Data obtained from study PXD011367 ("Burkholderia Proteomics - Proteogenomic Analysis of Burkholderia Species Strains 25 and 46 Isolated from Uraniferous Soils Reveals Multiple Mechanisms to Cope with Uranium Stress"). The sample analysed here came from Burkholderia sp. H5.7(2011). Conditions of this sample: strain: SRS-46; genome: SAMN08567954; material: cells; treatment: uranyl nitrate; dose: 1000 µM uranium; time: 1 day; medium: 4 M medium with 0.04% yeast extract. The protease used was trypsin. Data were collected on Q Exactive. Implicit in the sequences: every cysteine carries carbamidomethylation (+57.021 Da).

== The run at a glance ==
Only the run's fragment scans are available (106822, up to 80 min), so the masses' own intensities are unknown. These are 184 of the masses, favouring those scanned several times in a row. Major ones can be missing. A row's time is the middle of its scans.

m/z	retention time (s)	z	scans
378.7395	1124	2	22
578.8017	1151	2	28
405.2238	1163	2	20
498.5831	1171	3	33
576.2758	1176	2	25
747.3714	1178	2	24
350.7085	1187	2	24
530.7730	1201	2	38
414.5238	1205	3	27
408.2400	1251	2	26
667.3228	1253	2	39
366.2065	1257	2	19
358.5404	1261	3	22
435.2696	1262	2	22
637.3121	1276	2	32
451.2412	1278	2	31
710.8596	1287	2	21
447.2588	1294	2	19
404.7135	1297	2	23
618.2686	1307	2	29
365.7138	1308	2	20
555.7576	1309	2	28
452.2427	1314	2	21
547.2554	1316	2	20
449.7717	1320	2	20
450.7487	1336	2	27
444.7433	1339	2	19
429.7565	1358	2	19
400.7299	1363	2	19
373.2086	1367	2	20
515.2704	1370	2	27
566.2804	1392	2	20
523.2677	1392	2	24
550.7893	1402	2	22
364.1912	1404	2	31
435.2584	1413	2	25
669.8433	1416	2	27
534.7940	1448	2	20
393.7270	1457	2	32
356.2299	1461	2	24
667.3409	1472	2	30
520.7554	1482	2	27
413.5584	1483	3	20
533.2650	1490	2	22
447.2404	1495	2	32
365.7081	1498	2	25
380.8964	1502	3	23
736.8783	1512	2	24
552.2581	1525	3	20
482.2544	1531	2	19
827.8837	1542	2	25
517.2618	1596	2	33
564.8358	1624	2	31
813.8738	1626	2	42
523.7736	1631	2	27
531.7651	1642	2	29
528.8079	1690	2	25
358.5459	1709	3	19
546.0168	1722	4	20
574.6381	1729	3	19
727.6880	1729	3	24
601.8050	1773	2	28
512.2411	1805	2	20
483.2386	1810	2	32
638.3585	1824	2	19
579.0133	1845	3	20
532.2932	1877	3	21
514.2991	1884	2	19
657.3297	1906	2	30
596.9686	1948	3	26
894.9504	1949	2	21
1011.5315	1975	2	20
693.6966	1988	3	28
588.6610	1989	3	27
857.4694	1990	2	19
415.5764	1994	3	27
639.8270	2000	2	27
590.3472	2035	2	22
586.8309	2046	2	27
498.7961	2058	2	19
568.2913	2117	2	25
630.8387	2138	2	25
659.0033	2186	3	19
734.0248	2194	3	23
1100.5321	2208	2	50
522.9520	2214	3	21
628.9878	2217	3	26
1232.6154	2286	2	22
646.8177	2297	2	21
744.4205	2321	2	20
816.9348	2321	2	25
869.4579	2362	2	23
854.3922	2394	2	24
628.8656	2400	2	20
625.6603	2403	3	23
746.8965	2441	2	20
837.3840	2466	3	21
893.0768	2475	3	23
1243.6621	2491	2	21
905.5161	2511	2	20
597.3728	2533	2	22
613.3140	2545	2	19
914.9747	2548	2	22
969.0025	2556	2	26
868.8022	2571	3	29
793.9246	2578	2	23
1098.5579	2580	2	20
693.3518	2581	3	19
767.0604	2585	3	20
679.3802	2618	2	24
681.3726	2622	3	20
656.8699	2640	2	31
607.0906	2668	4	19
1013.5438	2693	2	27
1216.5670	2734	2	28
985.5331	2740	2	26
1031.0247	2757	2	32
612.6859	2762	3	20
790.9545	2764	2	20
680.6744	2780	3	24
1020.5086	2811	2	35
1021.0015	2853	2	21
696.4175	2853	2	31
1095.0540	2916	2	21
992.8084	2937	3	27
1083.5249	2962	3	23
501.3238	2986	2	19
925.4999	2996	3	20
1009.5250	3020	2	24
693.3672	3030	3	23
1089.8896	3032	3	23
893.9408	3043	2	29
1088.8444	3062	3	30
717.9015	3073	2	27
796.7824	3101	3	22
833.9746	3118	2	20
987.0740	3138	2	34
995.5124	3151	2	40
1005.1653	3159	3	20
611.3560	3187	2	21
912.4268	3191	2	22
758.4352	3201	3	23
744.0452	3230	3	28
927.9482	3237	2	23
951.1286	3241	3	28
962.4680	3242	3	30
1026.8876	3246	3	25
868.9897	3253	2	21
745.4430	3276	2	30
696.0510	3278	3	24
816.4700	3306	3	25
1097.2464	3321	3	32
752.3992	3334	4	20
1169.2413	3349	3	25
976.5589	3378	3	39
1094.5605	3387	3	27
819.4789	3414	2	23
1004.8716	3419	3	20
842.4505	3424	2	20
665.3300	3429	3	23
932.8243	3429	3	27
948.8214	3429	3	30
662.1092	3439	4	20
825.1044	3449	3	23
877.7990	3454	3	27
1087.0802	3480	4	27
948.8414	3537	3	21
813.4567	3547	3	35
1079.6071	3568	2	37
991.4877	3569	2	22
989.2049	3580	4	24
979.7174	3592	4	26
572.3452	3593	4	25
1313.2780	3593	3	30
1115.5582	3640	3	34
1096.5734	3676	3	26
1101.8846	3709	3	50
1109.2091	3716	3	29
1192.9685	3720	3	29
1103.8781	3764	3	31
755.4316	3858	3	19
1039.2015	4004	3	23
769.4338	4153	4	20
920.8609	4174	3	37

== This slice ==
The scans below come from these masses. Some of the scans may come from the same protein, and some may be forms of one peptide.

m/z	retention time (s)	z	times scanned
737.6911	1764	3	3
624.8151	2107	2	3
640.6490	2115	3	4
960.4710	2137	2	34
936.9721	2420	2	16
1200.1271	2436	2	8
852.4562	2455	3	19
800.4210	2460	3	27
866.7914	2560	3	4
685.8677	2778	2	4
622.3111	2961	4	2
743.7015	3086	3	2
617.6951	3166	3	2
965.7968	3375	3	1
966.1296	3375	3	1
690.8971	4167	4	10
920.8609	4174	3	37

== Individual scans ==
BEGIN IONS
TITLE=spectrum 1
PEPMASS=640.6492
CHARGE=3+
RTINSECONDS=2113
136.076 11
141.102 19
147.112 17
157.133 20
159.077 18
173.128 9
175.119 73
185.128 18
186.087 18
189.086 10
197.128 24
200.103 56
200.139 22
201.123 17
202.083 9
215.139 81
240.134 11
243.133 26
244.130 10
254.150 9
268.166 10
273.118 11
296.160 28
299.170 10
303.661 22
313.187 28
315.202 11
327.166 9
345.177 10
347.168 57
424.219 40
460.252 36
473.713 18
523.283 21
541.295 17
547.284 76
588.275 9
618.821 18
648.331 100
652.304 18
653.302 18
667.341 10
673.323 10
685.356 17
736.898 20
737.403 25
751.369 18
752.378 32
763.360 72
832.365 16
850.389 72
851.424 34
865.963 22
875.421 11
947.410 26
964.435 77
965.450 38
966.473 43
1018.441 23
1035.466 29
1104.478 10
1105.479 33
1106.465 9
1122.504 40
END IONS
Matched peaks:
mz,ion
175.119,y(1) +R
347.168,y(3) +GD
460.252,y(4) +I
547.284,y(5) +S
648.331,y(6) +T
763.360,y(7) +D
850.389,y(8) +S
964.435,y(9) +N
1035.466,y(10) +A
1122.504,y(11) +S
243.133,b(2) +EI
541.295,b(5) +AQV
685.356,b(7) +GS
273.118,y(2)-17
947.410,y(9)-17
473.713,y(9)-18^2
1018.441,y(10)-17
1105.479,y(11)-17
653.302,y(13)-17^2
296.160,b(3)-18
424.219,b(4)-18
523.283,b(5)-18
667.341,b(7)-18
215.139,a(2)
157.133,internal-IA-28
159.077,internal-SA
173.128,internal-SI-28
185.128,internal-IA
186.087,internal-AN
189.086,internal-TS
200.103,internal-AQ
201.123,internal-SI
202.083,internal-NS
244.130,internal-VGS
299.170,internal-AQV
313.187,internal-IAQ
345.177,internal-GSIS
Leading candidate: EIAQVGSISANSDTSIGDR (99%)
Source protein: a variant or close relative of Chaperonin GroEL (groEL, Q9ZFE0, Burkholderia cepacia)

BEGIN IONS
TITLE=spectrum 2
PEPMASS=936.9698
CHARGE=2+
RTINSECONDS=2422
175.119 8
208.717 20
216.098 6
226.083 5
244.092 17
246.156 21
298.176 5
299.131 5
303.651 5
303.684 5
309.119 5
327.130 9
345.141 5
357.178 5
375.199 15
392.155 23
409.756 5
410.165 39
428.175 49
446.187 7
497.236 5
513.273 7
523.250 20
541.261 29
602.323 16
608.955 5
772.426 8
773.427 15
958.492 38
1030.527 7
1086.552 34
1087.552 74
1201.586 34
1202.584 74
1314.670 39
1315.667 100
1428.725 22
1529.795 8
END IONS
Matched peaks:
mz,ion
175.119,y(1) +R
246.156,y(2) +A
375.199,y(3) +E
602.323,y(5) +NI
772.426,y(7) +AV
958.492,y(9) +GE
1086.552,y(11) +GA
1201.586,y(12) +D
1314.670,y(13) +I
244.092,b(2) +EN
345.141,b(3) +T
446.187,b(4) +T
226.083,b(2)-18
327.130,b(3)-18
428.175,b(4)-18
541.261,b(5)-18
216.098,a(2)
357.178,internal-NIE
Leading candidate: ENTTIIDGAGEAVNIEAR (99%)
Source protein: a variant or close relative of Chaperonin GroEL (groEL, Q9ZFE0, Burkholderia cepacia)

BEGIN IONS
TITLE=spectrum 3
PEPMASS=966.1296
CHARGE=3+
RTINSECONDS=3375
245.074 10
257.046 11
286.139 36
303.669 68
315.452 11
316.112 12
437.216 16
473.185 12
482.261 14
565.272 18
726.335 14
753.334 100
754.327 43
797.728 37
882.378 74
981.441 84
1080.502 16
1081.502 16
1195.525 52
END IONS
Matched peaks:
mz,ion
437.216,y(3) +FDR
565.272,y(4) +Q
753.334,y(6) +GM
882.378,y(7) +E
981.441,y(8) +V
1080.502,y(9) +V
1195.525,y(10) +D
245.074,internal-ED
286.139,internal-VEG
1081.502,y(9) 13C
Leading candidate: DGVITVEDGKSLENELDVVEGMQFDR via the M+2 peak (45%) or DGVITVEDGKSLEN[Deamidated]ELDVVEGMQFDR via the M+1 peak (45%)
Deamidation and a 13C precursor both add about 1 Da.
Source protein: a variant or close relative of Chaperonin GroEL (groEL, Q9ZFE0, Burkholderia cepacia)

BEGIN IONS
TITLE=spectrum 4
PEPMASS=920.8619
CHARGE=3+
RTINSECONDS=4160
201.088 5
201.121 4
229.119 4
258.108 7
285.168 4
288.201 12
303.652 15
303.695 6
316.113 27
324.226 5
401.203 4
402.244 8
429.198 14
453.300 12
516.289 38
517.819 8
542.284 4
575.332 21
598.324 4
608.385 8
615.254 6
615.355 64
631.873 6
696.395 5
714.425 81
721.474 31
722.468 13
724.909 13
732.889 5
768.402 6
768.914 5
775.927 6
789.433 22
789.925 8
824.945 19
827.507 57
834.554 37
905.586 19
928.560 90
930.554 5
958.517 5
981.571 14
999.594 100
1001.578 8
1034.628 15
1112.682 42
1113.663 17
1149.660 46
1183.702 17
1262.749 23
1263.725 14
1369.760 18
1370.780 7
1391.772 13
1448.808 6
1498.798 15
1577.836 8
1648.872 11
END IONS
Matched peaks:
mz,ion
288.201,y(2) +IR
402.244,y(3) +N
516.289,y(4) +N
615.355,y(5) +V
714.425,y(6) +V
827.507,y(7) +L
928.560,y(8) +T
999.594,y(9) +A
1112.682,y(10) +L
1183.702,y(11) +A
1369.760,y(13) +GE
1498.798,y(14) +E
285.168,b(3) +AGR
608.385,b(6) +PLL
721.474,b(7) +I
834.554,b(8) +I
905.586,b(9) +A
453.300,b(9)^2
1034.628,b(10) +E
517.819,b(10)^2
1149.660,b(11) +D
575.332,b(11)^2
1262.749,b(12) +I
631.873,b(12)^2
1391.772,b(13) +E
696.395,b(13)^2
1448.808,b(14) +G
724.909,b(14)^2
1577.836,b(15) +E
789.433,b(15)^2
1648.872,b(16) +A
824.945,b(16)^2
598.324,y(5)-17
981.571,y(9)-18
958.517,b(19)-18^2
201.088,internal-AE
201.121,internal-DI-28
229.119,internal-DI
258.108,internal-GEA
316.113,internal-AED
324.226,internal-PLL
429.198,internal-IAED
Leading candidate: AGRPLLIIAEDIEGEALATLVVNNIR (99%)
Source protein: a variant or close relative of Chaperonin GroEL (groEL, Q9ZFE0, Burkholderia cepacia)

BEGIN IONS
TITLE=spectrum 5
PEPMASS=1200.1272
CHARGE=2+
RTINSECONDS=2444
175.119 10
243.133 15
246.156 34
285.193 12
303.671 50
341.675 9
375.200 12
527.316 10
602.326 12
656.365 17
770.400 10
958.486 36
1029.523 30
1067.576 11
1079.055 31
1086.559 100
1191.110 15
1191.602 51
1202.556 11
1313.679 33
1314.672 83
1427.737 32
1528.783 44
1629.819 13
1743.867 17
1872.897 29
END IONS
Compared with scan 2, this peptide measures about 526.31 Da heavier. Shared peaks include scan 2's y(1), y(2), y(3), y(5), y(9), y(11) and y(13). Moved by the same mass: that scan's b(2) to 770.400 (b(7) here).
Matched peaks:
mz,ion
175.119,y(1) +R
246.156,y(2) +A
375.200,y(3) +E
602.326,y(5) +NI
958.486,y(9)
1029.523,y(10) +A
1086.559,y(11) +G
1314.672,y(13) +ID
1427.737,y(14) +I
1528.783,y(15) +T
1629.819,y(16) +T
1743.867,y(17) +N
1872.897,y(18) +E
1079.055,y(21)^2 +VGK
243.133,b(2) +IE
527.316,b(5) +VGK
656.365,b(6) +E
770.400,b(7) +N
1313.679,b(12)
1067.576,b(10)-18
1191.110,precursor-18^2
1191.602,precursor-17^2
285.193,internal-VGK
Leading candidate: IEVGKENTTIIDGAGEAVNIEAR (99%)
Source protein: a variant or close relative of Chaperonin GroEL (groEL, Q9ZFE0, Burkholderia cepacia)

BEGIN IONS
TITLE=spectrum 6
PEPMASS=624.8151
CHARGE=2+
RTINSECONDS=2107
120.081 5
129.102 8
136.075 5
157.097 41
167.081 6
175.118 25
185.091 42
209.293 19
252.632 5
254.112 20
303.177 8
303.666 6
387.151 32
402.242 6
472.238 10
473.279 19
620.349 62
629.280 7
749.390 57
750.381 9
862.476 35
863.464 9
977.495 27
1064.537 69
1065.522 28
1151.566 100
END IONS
Matched peaks:
mz,ion
175.118,y(1) +R
303.177,y(2) +Q
402.242,y(3) +V
473.279,y(4) +A
620.349,y(5) +F
749.390,y(6) +E
862.476,y(7) +L
977.495,y(8) +D
1064.537,y(9) +S
1151.566,y(10) +S
185.091,b(2) +PS
387.151,b(4) +SD
629.280,b(6) +LE
167.081,b(2)-18
254.112,b(3)-18
157.097,a(2)
120.081,imm F
Leading candidate: PSSDLEFAVQR (99%)
Source protein: Fimbrial protein (CO711_31175, A0A102SZW3, Burkholderia cepacia)

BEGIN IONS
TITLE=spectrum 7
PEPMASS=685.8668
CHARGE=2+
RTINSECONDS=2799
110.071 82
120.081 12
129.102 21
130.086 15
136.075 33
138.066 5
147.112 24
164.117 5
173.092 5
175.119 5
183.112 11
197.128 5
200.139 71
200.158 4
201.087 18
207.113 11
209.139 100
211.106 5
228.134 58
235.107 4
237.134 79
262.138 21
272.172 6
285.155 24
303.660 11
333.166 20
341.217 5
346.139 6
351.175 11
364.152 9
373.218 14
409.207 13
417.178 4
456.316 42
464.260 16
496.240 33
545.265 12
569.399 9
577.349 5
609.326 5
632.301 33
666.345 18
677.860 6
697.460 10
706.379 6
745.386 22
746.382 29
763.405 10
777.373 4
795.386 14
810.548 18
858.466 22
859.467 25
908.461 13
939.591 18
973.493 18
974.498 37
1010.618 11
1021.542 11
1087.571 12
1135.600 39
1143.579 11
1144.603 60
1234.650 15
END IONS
Matched peaks:
mz,ion
175.119,y(1) +R
272.172,y(2) +P
373.218,y(3) +T
545.265,y(5) +GD
632.301,y(6) +S
745.386,y(7) +L
858.466,y(8) +L
973.493,y(9) +D
228.134,b(2) +NL
285.155,b(3) +G
211.106,b(2)-17
496.240,b(5)-17
609.326,b(6)-17
200.139,a(2)
Leading candidate: NLGLDLLSGDTPR (99%)
Source protein: Fimbrial protein (CO711_31175, A0A102SZW3, Burkholderia cepacia)

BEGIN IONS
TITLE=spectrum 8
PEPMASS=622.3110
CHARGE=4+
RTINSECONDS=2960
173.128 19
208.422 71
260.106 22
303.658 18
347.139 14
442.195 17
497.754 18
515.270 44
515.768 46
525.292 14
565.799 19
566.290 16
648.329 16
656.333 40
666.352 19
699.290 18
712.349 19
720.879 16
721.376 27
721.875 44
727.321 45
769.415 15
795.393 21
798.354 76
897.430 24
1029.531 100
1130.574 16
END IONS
Matched peaks:
mz,ion
656.333,y(5)
769.415,y(6) +L
1029.531,y(8) +PY
515.270,y(8)^2
1130.574,y(9) +T
565.799,y(9)^2
795.393,y(13)^2
727.321,b(8)
798.354,b(9) +A
897.430,b(10) +V
720.879,y(12)-18^2
721.376,y(12)-17^2
260.106,internal-MQ
347.139,internal-MQS
515.768,y(8)^2 13C
721.875,y(12)-17^2 13C
Leading candidate: VPSAADADAVMQSLTPYLHDKEK (90%)
Source protein: Fimbrial protein (CO711_31175, A0A102SZW3, Burkholderia cepacia)

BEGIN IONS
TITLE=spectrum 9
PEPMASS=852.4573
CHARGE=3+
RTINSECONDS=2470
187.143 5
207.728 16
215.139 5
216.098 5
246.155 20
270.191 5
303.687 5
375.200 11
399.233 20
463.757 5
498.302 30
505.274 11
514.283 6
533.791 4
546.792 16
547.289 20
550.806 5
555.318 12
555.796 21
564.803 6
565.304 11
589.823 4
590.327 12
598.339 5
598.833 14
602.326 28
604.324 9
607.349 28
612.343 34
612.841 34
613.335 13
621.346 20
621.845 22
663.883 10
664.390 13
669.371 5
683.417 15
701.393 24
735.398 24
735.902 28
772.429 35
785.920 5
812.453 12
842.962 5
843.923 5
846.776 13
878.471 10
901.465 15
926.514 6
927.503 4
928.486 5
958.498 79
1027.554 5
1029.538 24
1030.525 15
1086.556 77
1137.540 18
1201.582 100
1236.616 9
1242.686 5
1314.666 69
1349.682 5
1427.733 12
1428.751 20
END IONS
Against scan 5, the neutral mass is about 156.11 Da heavier. Shared peaks include scan 5's y(2), y(3), y(5), y(9), y(10), y(11), y(13) and y(14). Shifted by that mass: that scan's b(2) to 399.233 (b(3) here), b(5) to 683.417 (b(6) here), b(7) to 926.514 (b(8) here).
Matched peaks:
mz,ion
246.155,y(2) +AR
375.200,y(3) +E
602.326,y(5) +NI
701.393,y(6) +V
772.429,y(7) +A
901.465,y(8) +E
958.498,y(9) +G
1029.538,y(10) +A
1086.556,y(11) +G
1201.582,y(12) +D
1314.666,y(13) +I
1427.733,y(14) +I
270.191,b(2) +RI
399.233,b(3) +E
498.302,b(4) +V
555.318,b(5) +G
683.417,b(6) +K
812.453,b(7) +E
926.514,b(8) +N
463.757,b(8)^2
1027.554,b(9) +T
514.283,b(9)^2
564.803,b(10)^2 +T
621.346,b(11)^2 +I
735.398,b(13)^2 +ID
505.274,b(9)-18^2
555.796,b(10)-18^2
612.343,b(11)-18^2
612.841,b(11)-17^2
669.371,b(12)-17^2
846.776,precursor-17^3
187.143,internal-TI-28
215.139,internal-TI
216.098,internal-NT
621.845,b(11)^2 13C
735.902,b(13)^2 13C
Leading candidate: RIEVGKENTTIIDGAGEAVNIEAR (99%)
Source protein: a variant or close relative of Chaperonin GroEL (groEL, Q9ZFE0, Burkholderia cepacia)

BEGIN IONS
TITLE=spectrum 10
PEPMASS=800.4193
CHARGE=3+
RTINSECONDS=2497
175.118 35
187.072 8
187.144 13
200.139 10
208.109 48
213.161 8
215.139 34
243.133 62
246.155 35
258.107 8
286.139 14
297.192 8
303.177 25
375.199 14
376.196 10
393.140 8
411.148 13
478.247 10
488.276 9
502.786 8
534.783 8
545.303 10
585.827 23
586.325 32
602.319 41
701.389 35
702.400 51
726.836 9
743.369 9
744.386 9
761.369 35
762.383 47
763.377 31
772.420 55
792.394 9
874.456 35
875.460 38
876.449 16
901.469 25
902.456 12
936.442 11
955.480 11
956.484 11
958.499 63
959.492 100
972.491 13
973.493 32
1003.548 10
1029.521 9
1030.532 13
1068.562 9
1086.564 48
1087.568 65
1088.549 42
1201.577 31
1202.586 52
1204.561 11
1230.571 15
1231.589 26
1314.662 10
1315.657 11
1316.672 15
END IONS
The same neutral mass as scan 5, at another charge. Shared peaks include scan 5's y(1), y(2), y(3), y(5), y(9), y(10), y(11) and y(13).
Matched peaks:
mz,ion
175.118,y(1) +R
246.155,y(2) +A
375.199,y(3) +E
488.276,y(4) +I
602.319,y(5) +N
701.389,y(6) +V
772.420,y(7) +A
901.469,y(8) +E
958.499,y(9) +G
1029.521,y(10) +A
1086.564,y(11) +G
1201.577,y(12) +D
1314.662,y(13) +I
243.133,b(2) +IE
972.491,b(9)
956.484,b(19)^2
955.480,b(9)-17
478.247,b(9)-17^2
1068.562,b(10)-17
534.783,b(10)-17^2
215.139,a(2)
258.107,internal-AGE
286.139,internal-EVG
1087.568,y(11) 13C
1315.657,y(13) 13C
Leading candidate: IEVGKENTTIIDGAGEAVNIEAR (99%)
Source protein: a variant or close relative of Chaperonin GroEL (groEL, Q9ZFE0, Burkholderia cepacia)

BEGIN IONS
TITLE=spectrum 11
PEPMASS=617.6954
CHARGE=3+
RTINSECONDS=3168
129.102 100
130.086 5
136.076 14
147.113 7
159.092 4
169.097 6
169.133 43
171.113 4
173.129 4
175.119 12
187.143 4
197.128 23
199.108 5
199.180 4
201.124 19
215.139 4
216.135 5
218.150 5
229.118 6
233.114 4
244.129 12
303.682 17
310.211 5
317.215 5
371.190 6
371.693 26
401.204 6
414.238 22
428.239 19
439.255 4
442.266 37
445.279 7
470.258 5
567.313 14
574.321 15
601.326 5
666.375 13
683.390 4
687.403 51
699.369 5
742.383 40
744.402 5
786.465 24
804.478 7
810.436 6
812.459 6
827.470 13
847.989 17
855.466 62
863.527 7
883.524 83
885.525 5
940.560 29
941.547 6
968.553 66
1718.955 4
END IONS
Matched peaks:
mz,ion
147.113,y(1) +K
218.150,y(2) +A
317.215,y(3) +V
445.279,y(4) +Q
574.321,y(5) +E
687.403,y(6) +L
786.465,y(7) +V
883.524,y(8) +P
442.266,y(8)^2
804.478,y(14)^2
847.989,y(15)^2 +S
244.129,b(2) +[Carbamyl]-IS
742.383,b(6)
371.693,b(6)^2
855.466,b(7) +L
428.239,b(7)^2
968.553,b(8) +L
130.086,y(1)-17
201.124,y(2)-17
129.102,a(1)
216.135,a(2)
827.470,a(7)
940.560,a(8)
169.133,internal-PV-28
171.113,internal-VA
197.128,internal-PV
229.118,internal-DL
310.211,internal-LPV
371.190,internal-LEQ
439.255,internal-DLLP
470.258,internal-VLEQ
567.313,internal-PVLEQ
Leading candidate: [Carbamyl]-ISNIRDLLPVLEQVAK (90%)
Source protein: a variant or close relative of Chaperonin GroEL (groEL, Q9ZFE0, Burkholderia cepacia)

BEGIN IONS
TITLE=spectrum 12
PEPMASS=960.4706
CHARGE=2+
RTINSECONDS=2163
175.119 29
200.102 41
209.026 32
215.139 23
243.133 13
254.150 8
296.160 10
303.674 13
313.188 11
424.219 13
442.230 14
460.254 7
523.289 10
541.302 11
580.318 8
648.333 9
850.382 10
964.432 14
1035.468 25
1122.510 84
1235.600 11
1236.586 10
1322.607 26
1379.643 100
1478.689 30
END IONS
Same neutral mass as scan 1, in a different charge state. Shared peaks include scan 1's b(5), y(1), y(4), y(6), y(8), y(9), y(10) and y(11).
Matched peaks:
mz,ion
175.119,y(1) +R
460.254,y(4) +IGD
648.333,y(6) +TS
850.382,y(8) +SD
964.432,y(9) +N
1035.468,y(10) +A
1122.510,y(11) +S
1235.600,y(12) +I
1322.607,y(13) +S
1379.643,y(14) +G
1478.689,y(15) +V
243.133,b(2) +EI
442.230,b(4) +AQ
541.302,b(5) +V
296.160,b(3)-18
424.219,b(4)-18
523.289,b(5)-18
580.318,b(6)-18
215.139,a(2)
200.102,internal-AQ
313.188,internal-IAQ
Leading candidate: EIAQVGSISANSDTSIGDR (99%)
Source protein: a variant or close relative of Chaperonin GroEL (groEL, Q9ZFE0, Burkholderia cepacia)

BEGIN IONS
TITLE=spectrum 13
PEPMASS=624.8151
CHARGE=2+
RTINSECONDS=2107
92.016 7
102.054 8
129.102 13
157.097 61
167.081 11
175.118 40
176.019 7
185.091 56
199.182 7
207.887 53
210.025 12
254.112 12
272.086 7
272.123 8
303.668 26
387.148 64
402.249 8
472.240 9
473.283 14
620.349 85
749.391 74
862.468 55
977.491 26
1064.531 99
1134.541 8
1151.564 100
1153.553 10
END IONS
Same precursor as scan 6 and at about the same time. The peaks in common include scan 6's y(3), y(4), y(5), y(6), y(7), y(8), y(9) and y(10).
Matched peaks:
mz,ion
175.118,y(1) +R
402.249,y(3) +VQ
473.283,y(4) +A
620.349,y(5) +F
749.391,y(6) +E
862.468,y(7) +L
977.491,y(8) +D
1064.531,y(9) +S
1151.564,y(10) +S
185.091,b(2) +PS
272.123,b(3) +S
387.148,b(4) +D
1134.541,y(10)-17
167.081,b(2)-18
254.112,b(3)-18
157.097,a(2)
102.054,imm E
Leading candidate: PSSDLEFAVQR (99%)
Source protein: Fimbrial protein (CO711_31175, A0A102SZW3, Burkholderia cepacia)

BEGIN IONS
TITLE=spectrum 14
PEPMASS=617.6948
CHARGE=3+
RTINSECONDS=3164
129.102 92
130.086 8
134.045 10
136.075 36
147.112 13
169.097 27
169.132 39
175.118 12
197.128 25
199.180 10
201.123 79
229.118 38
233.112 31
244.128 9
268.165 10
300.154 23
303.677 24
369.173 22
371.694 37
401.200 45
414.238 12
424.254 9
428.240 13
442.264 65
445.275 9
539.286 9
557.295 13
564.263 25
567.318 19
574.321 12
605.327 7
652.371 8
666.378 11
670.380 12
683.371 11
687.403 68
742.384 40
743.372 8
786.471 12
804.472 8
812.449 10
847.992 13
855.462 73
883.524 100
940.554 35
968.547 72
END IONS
The same precursor as scan 11 and at about the same time. Shared peaks include that scan's y(4), y(5), y(6), y(7), y(8), y(8)^2, y(14)^2 and y(15)^2.
Matched peaks:
mz,ion
147.112,y(1) +K
445.275,y(4) +QVA
574.321,y(5) +E
687.403,y(6) +L
786.471,y(7) +V
883.524,y(8) +P
442.264,y(8)^2
804.472,y(14)^2
847.992,y(15)^2 +S
244.128,b(2) +[Carbamyl]-IS
742.384,b(6)
371.694,b(6)^2
855.462,b(7) +L
428.240,b(7)^2
968.547,b(8) +L
130.086,y(1)-17
201.123,y(2)-17
557.295,y(5)-17
670.380,y(6)-17
129.102,a(1)
940.554,a(8)
169.132,internal-PV-28
197.128,internal-PV
229.118,internal-DL
666.378,internal-PVLEQV
Leading candidate: [Carbamyl]-ISNIRDLLPVLEQVAK (85%) or other (15%)
Source protein: a variant or close relative of Chaperonin GroEL (groEL, Q9ZFE0, Burkholderia cepacia)

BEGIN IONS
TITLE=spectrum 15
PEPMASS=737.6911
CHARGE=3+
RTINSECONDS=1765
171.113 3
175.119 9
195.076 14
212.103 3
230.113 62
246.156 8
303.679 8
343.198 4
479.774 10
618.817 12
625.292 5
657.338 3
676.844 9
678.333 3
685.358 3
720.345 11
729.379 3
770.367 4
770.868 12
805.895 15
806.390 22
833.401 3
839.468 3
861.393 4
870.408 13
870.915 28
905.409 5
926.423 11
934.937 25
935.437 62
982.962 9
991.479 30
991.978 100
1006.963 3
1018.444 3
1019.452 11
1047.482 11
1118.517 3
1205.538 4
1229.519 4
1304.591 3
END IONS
Matched peaks:
mz,ion
175.119,y(1) +R
479.774,y(7)^2
618.817,y(9)^2 +YD
770.367,y(12)^2 +TSD
805.895,y(13)^2 +A
870.408,y(14)^2 +E
934.937,y(15)^2 +E
991.479,y(16)^2 +I
230.113,b(2) +TQ
343.198,b(3) +I
861.393,y(14)-18^2
926.423,y(15)-17^2
982.962,y(16)-17^2
212.103,b(2)-18
806.390,y(13)^2 13C
Leading candidate: TQIEEATSDYDREKLQER (90%)
Source protein: a variant or close relative of Chaperonin GroEL (groEL, Q9ZFE0, Burkholderia cepacia)

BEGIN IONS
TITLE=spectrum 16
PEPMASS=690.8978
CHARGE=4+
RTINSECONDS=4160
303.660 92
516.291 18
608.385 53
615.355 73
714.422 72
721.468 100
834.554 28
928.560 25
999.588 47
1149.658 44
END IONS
The same neutral mass as scan 4, at another charge and at about the same time. The peaks in common include that scan's b(7), b(8), b(11), y(4), y(5), y(6), y(8) and y(9).
Matched peaks:
mz,ion
516.291,y(4)
615.355,y(5) +V
714.422,y(6) +V
928.560,y(8) +TL
999.588,y(9) +A
608.385,b(6)
721.468,b(7) +I
834.554,b(8) +I
1149.658,b(11) +AED
Leading candidate: AGRPLLIIAEDIEGEALATLVVNNIR (90%)
Source protein: a variant or close relative of Chaperonin GroEL (groEL, Q9ZFE0, Burkholderia cepacia)

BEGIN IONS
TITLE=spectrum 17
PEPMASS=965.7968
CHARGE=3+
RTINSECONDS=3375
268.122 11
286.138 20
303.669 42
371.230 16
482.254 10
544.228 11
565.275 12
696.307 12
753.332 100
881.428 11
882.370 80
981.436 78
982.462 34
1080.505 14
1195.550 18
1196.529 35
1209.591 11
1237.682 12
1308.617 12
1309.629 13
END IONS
Matched peaks:
mz,ion
565.275,y(4)
696.307,y(5) +M
753.332,y(6) +G
882.370,y(7) +E
981.436,y(8) +V
1080.505,y(9) +V
1308.617,y(11) +LD
1196.529,y(21)-17^2
286.138,internal-VEG
1309.629,y(11) 13C
Leading candidate: DGVITVEDGKSLENELDVVEGMQFDR via the M+1 peak (70%) or DGVITVEDGKSLEN[Deamidated]ELDVVEGMQFDR (20%)
Deamidation and a 13C precursor both add about 1 Da.
Source protein: a variant or close relative of Chaperonin GroEL (groEL, Q9ZFE0, Burkholderia cepacia)

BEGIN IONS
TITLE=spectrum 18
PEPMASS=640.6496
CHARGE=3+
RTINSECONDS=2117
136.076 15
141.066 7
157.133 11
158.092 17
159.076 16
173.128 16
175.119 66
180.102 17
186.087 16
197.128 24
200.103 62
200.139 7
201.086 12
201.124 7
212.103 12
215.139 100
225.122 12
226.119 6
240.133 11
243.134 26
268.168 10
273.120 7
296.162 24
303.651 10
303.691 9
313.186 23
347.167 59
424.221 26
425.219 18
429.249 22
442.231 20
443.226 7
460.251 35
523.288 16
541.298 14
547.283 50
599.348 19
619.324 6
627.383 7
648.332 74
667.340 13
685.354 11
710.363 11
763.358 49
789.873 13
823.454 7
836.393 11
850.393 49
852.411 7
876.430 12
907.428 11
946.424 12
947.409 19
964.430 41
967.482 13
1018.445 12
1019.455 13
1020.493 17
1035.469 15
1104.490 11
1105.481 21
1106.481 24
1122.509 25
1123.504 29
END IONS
Same neutral mass as scan 12, at another charge. The peaks in common include scan 12's b(5), y(1), y(4), y(6), y(8), y(9), y(10) and y(11).
Matched peaks:
mz,ion
175.119,y(1) +R
347.167,y(3) +GD
460.251,y(4) +I
547.283,y(5) +S
648.332,y(6) +T
763.358,y(7) +D
850.393,y(8) +S
964.430,y(9) +N
1035.469,y(10) +A
1122.509,y(11) +S
243.134,b(2) +EI
442.231,b(4) +AQ
541.298,b(5) +V
685.354,b(7) +GS
158.092,y(1)-17
273.120,y(2)-17
443.226,y(4)-17
946.424,y(9)-18
947.409,y(9)-17
1018.445,y(10)-17
1104.490,y(11)-18
1105.481,y(11)-17
225.122,b(2)-18
296.162,b(3)-18
424.221,b(4)-18
523.288,b(5)-18
667.340,b(7)-18
215.139,a(2)
141.066,internal-SA-18
159.076,internal-SA
173.128,internal-SI-28
186.087,internal-AN
200.103,internal-AQ
201.124,internal-SI
313.186,internal-IAQ
1019.455,y(10)-17 13C
1106.481,y(11)-17 13C
1123.504,y(11) 13C
Leading candidate: EIAQVGSISANSDTSIGDR (99%)
Source protein: a variant or close relative of Chaperonin GroEL (groEL, Q9ZFE0, Burkholderia cepacia)

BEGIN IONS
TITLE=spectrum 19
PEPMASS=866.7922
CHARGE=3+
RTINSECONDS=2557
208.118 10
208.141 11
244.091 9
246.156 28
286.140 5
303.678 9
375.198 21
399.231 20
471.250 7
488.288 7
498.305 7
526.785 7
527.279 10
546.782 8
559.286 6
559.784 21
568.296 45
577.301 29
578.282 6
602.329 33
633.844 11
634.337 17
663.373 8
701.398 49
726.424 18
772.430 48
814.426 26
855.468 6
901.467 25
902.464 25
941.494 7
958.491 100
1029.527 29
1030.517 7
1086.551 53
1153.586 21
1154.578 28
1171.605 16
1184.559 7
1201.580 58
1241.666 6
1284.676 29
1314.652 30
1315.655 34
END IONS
Compared with scan 9, this peptide measures about 43.00 Da heavier. The peaks in common include scan 9's y(6), y(7), y(8), y(9), y(10), y(11), y(12) and y(13). Shifted by that mass: that scan's b(6) to 726.424, b(7) to 855.468.
Matched peaks:
mz,ion
246.156,y(2) +AR
375.198,y(3) +E
488.288,y(4) +I
602.329,y(5) +N
701.398,y(6) +V
772.430,y(7) +A
901.467,y(8) +E
958.491,y(9) +G
1029.527,y(10) +A
1086.551,y(11) +G
1201.580,y(12) +D
1314.652,y(13) +I
399.231,b(3) +RIE
498.305,b(4) +V
726.424,b(6) +GK[Carbamyl]
855.468,b(7) +E
1171.605,b(10) +NTT
1284.676,b(11) +I
471.250,y(4)-17
1184.559,y(12)-17
526.785,b(9)-18^2
527.279,b(9)-17^2
1153.586,b(10)-18
1154.578,b(10)-17
577.301,b(10)-18^2
633.844,b(11)-18^2
634.337,b(11)-17^2
244.091,internal-EN
286.140,internal-EVG
902.464,y(8) 13C
1315.655,y(13) 13C
Leading candidate: RIEVGK[Carbamyl]ENTTIIDGAGEAVNIEAR (90%)
Source protein: a variant or close relative of Chaperonin GroEL (groEL, Q9ZFE0, Burkholderia cepacia)

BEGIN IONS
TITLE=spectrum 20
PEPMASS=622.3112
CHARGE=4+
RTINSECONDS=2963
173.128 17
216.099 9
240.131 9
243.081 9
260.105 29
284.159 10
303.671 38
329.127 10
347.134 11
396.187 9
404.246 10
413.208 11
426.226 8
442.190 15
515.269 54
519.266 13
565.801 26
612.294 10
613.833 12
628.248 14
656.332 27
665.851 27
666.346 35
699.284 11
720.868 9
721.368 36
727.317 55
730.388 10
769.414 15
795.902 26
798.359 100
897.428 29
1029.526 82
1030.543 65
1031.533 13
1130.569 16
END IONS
Same precursor as scan 8 and at about the same time. Shared peaks include that scan's b(9), b(10), y(5), y(6), y(8), y(8)^2, y(9) and y(9)^2.
Matched peaks:
mz,ion
404.246,y(3) +KEK
519.266,y(4) +D
656.332,y(5) +H
769.414,y(6) +L
1029.526,y(8) +PY
515.269,y(8)^2
1130.569,y(9) +T
565.801,y(9)^2
665.851,y(11)^2 +SL
284.159,b(3) +VPS
426.226,b(5) +AA
612.294,b(7) +DA
727.317,b(8) +D
798.359,b(9) +A
897.428,b(10) +V
720.868,y(12)-18^2
721.368,y(12)-17^2
216.099,internal-QS
260.105,internal-MQ
329.127,internal-MQS-18
347.134,internal-MQS
442.190,internal-PSAAD
666.346,y(11)^2 13C
Leading candidate: VPSAADADAVMQSLTPYLHDKEK (99%)
Source protein: Fimbrial protein (CO711_31175, A0A102SZW3, Burkholderia cepacia)

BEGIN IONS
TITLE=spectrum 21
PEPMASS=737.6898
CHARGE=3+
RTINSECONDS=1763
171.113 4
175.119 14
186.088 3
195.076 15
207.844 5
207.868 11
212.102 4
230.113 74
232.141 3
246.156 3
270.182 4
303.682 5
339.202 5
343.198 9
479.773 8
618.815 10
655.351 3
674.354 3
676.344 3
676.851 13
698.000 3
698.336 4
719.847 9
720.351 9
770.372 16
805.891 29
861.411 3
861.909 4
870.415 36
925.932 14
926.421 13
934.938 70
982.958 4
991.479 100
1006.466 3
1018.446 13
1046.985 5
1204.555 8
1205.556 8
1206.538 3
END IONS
Same precursor as scan 15 and at about the same time. Recurring here: that scan's y(1), y(7)^2, y(9)^2, y(12)^2, y(13)^2, y(14)^2, y(15)^2 and y(16)^2.
Matched peaks:
mz,ion
175.119,y(1) +R
479.773,y(7)^2
618.815,y(9)^2 +YD
676.344,y(10)^2 +D
719.847,y(11)^2 +S
770.372,y(12)^2 +T
805.891,y(13)^2 +A
870.415,y(14)^2 +E
934.938,y(15)^2 +E
991.479,y(16)^2 +I
230.113,b(2) +TQ
343.198,b(3) +I
861.411,y(14)-18^2
861.909,y(14)-17^2
925.932,y(15)-18^2
926.421,y(15)-17^2
982.958,y(16)-17^2
1046.985,y(17)-17^2
212.102,b(2)-18
720.351,y(11)^2 13C
Leading candidate: TQIEEATSDYDREKLQER (99%)
Source protein: a variant or close relative of Chaperonin GroEL (groEL, Q9ZFE0, Burkholderia cepacia)

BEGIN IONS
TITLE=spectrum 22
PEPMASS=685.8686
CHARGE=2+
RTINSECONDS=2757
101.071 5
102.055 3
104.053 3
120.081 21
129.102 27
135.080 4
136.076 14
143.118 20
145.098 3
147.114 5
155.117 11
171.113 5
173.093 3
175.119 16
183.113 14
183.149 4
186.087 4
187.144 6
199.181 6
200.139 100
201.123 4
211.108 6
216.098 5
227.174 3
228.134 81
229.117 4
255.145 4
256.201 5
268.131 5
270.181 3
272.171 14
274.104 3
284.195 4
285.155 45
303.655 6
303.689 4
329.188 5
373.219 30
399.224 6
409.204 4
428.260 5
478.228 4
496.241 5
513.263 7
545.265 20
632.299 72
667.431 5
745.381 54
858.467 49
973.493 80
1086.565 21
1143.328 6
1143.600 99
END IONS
The same precursor as scan 7. Shared peaks include scan 7's y(1), y(2), y(3), y(5), y(6), y(7), y(8) and y(9).
Matched peaks:
mz,ion
175.119,y(1) +R
272.171,y(2) +P
373.219,y(3) +T
545.265,y(5) +GD
632.299,y(6) +S
745.381,y(7) +L
858.467,y(8) +L
973.493,y(9) +D
1143.600,y(11) +GL
228.134,b(2) +NL
285.155,b(3) +G
513.263,b(5) +LD
255.145,y(2)-17
211.108,b(2)-17
268.131,b(3)-17
496.241,b(5)-17
200.139,a(2)
143.118,internal-LG-28
171.113,internal-LG
183.113,internal-LS-18
199.181,internal-LL-28
201.123,internal-LS
227.174,internal-LL
229.117,internal-LD
274.104,internal-GDT
284.195,internal-LGL
399.224,internal-LGLD
Leading candidate: NLGLDLLSGDTPR (99%)
Source protein: Fimbrial protein (CO711_31175, A0A102SZW3, Burkholderia cepacia)

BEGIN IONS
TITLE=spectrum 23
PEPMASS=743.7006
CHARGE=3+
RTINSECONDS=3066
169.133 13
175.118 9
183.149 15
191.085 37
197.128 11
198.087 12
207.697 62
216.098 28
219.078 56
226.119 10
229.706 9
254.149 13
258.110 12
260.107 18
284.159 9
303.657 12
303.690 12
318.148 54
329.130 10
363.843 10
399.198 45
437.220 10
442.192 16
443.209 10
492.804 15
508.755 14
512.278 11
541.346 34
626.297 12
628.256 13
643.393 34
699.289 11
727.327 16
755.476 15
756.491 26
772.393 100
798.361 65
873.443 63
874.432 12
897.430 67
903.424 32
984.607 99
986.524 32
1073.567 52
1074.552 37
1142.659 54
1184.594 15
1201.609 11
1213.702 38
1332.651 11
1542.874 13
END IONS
Relative to scan 8, the neutral mass is about 257.13 Da lighter. The peaks in common include scan 8's b(8), b(9) and b(10). Shifted by that mass: that scan's y(5) to 399.198 (y(3) here), y(6) to 512.278 (y(4) here), y(8) to 772.393 (y(6) here), y(9) to 873.443 (y(7) here).
Matched peaks:
mz,ion
399.198,y(3) +HDK
512.278,y(4) +L
772.393,y(6) +PY
873.443,y(7) +T
437.220,y(7)^2
986.524,y(8) +L
1073.567,y(9) +S
1201.609,y(10) +Q
1332.651,y(11) +M
197.128,b(2) +VP
284.159,b(3) +S
727.327,b(8)
798.361,b(9) +A
897.430,b(10) +V
1184.594,y(10)-17
169.133,a(2)
258.110,internal-AAD
442.192,internal-PSAAD
Leading candidate: VPSAADADAVMQSLTPYLHDK (99%)
Source protein: Fimbrial protein (CO711_31175, A0A102SZW3, Burkholderia cepacia)

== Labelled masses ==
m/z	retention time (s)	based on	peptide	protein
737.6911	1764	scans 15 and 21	TQIEEATSDYDREKLQER	a variant or close relative of groEL
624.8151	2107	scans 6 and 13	PSSDLEFAVQR	Fimbrial protein (A0A102SZW3)
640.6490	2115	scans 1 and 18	EIAQVGSISANSDTSIGDR	a variant or close relative of groEL
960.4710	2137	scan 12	EIAQVGSISANSDTSIGDR	a variant or close relative of groEL
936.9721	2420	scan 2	ENTTIIDGAGEAVNIEAR	a variant or close relative of groEL
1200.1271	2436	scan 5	IEVGKENTTIIDGAGEAVNIEAR	a variant or close relative of groEL
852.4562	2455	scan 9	RIEVGKENTTIIDGAGEAVNIEAR	a variant or close relative of groEL
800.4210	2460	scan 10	IEVGKENTTIIDGAGEAVNIEAR	a variant or close relative of groEL
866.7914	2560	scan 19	RIEVGK[Carbamyl]ENTTIIDGAGEAVNIEAR	a variant or close relative of groEL
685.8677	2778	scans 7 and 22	NLGLDLLSGDTPR	Fimbrial protein (A0A102SZW3)
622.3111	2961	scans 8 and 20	VPSAADADAVMQSLTPYLHDKEK	Fimbrial protein (A0A102SZW3)
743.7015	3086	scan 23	VPSAADADAVMQSLTPYLHDK	Fimbrial protein (A0A102SZW3)
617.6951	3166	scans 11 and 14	[Carbamyl]-ISNIRDLLPVLEQVAK	a variant or close relative of groEL
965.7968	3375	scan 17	DGVITVEDGKSLENELDVVEGMQFDR via the M+1 peak (uncertain)	a variant or close relative of groEL
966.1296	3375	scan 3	DGVITVEDGKSLENELDVVEGMQFDR via the M+2 peak (uncertain)	a variant or close relative of groEL
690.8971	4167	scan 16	AGRPLLIIAEDIEGEALATLVVNNIR	a variant or close relative of groEL
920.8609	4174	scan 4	AGRPLLIIAEDIEGEALATLVVNNIR	a variant or close relative of groEL

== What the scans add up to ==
- Scans 1, 2, 3, 4, 5, 9, 10, 11, 12, 14, 15, 16, 17, 18, 19 and 21: 8 peptides of Chaperonin GroEL (groEL, Q9ZFE0, Burkholderia cepacia) or of its close relatives.
- Scans 6, 7, 8, 13, 20, 22 and 23: 4 peptides of Fimbrial protein (CO711_31175, A0A102SZW3, Burkholderia cepacia). These scans cover residues 137-159 and 428-451 of its 460 residues.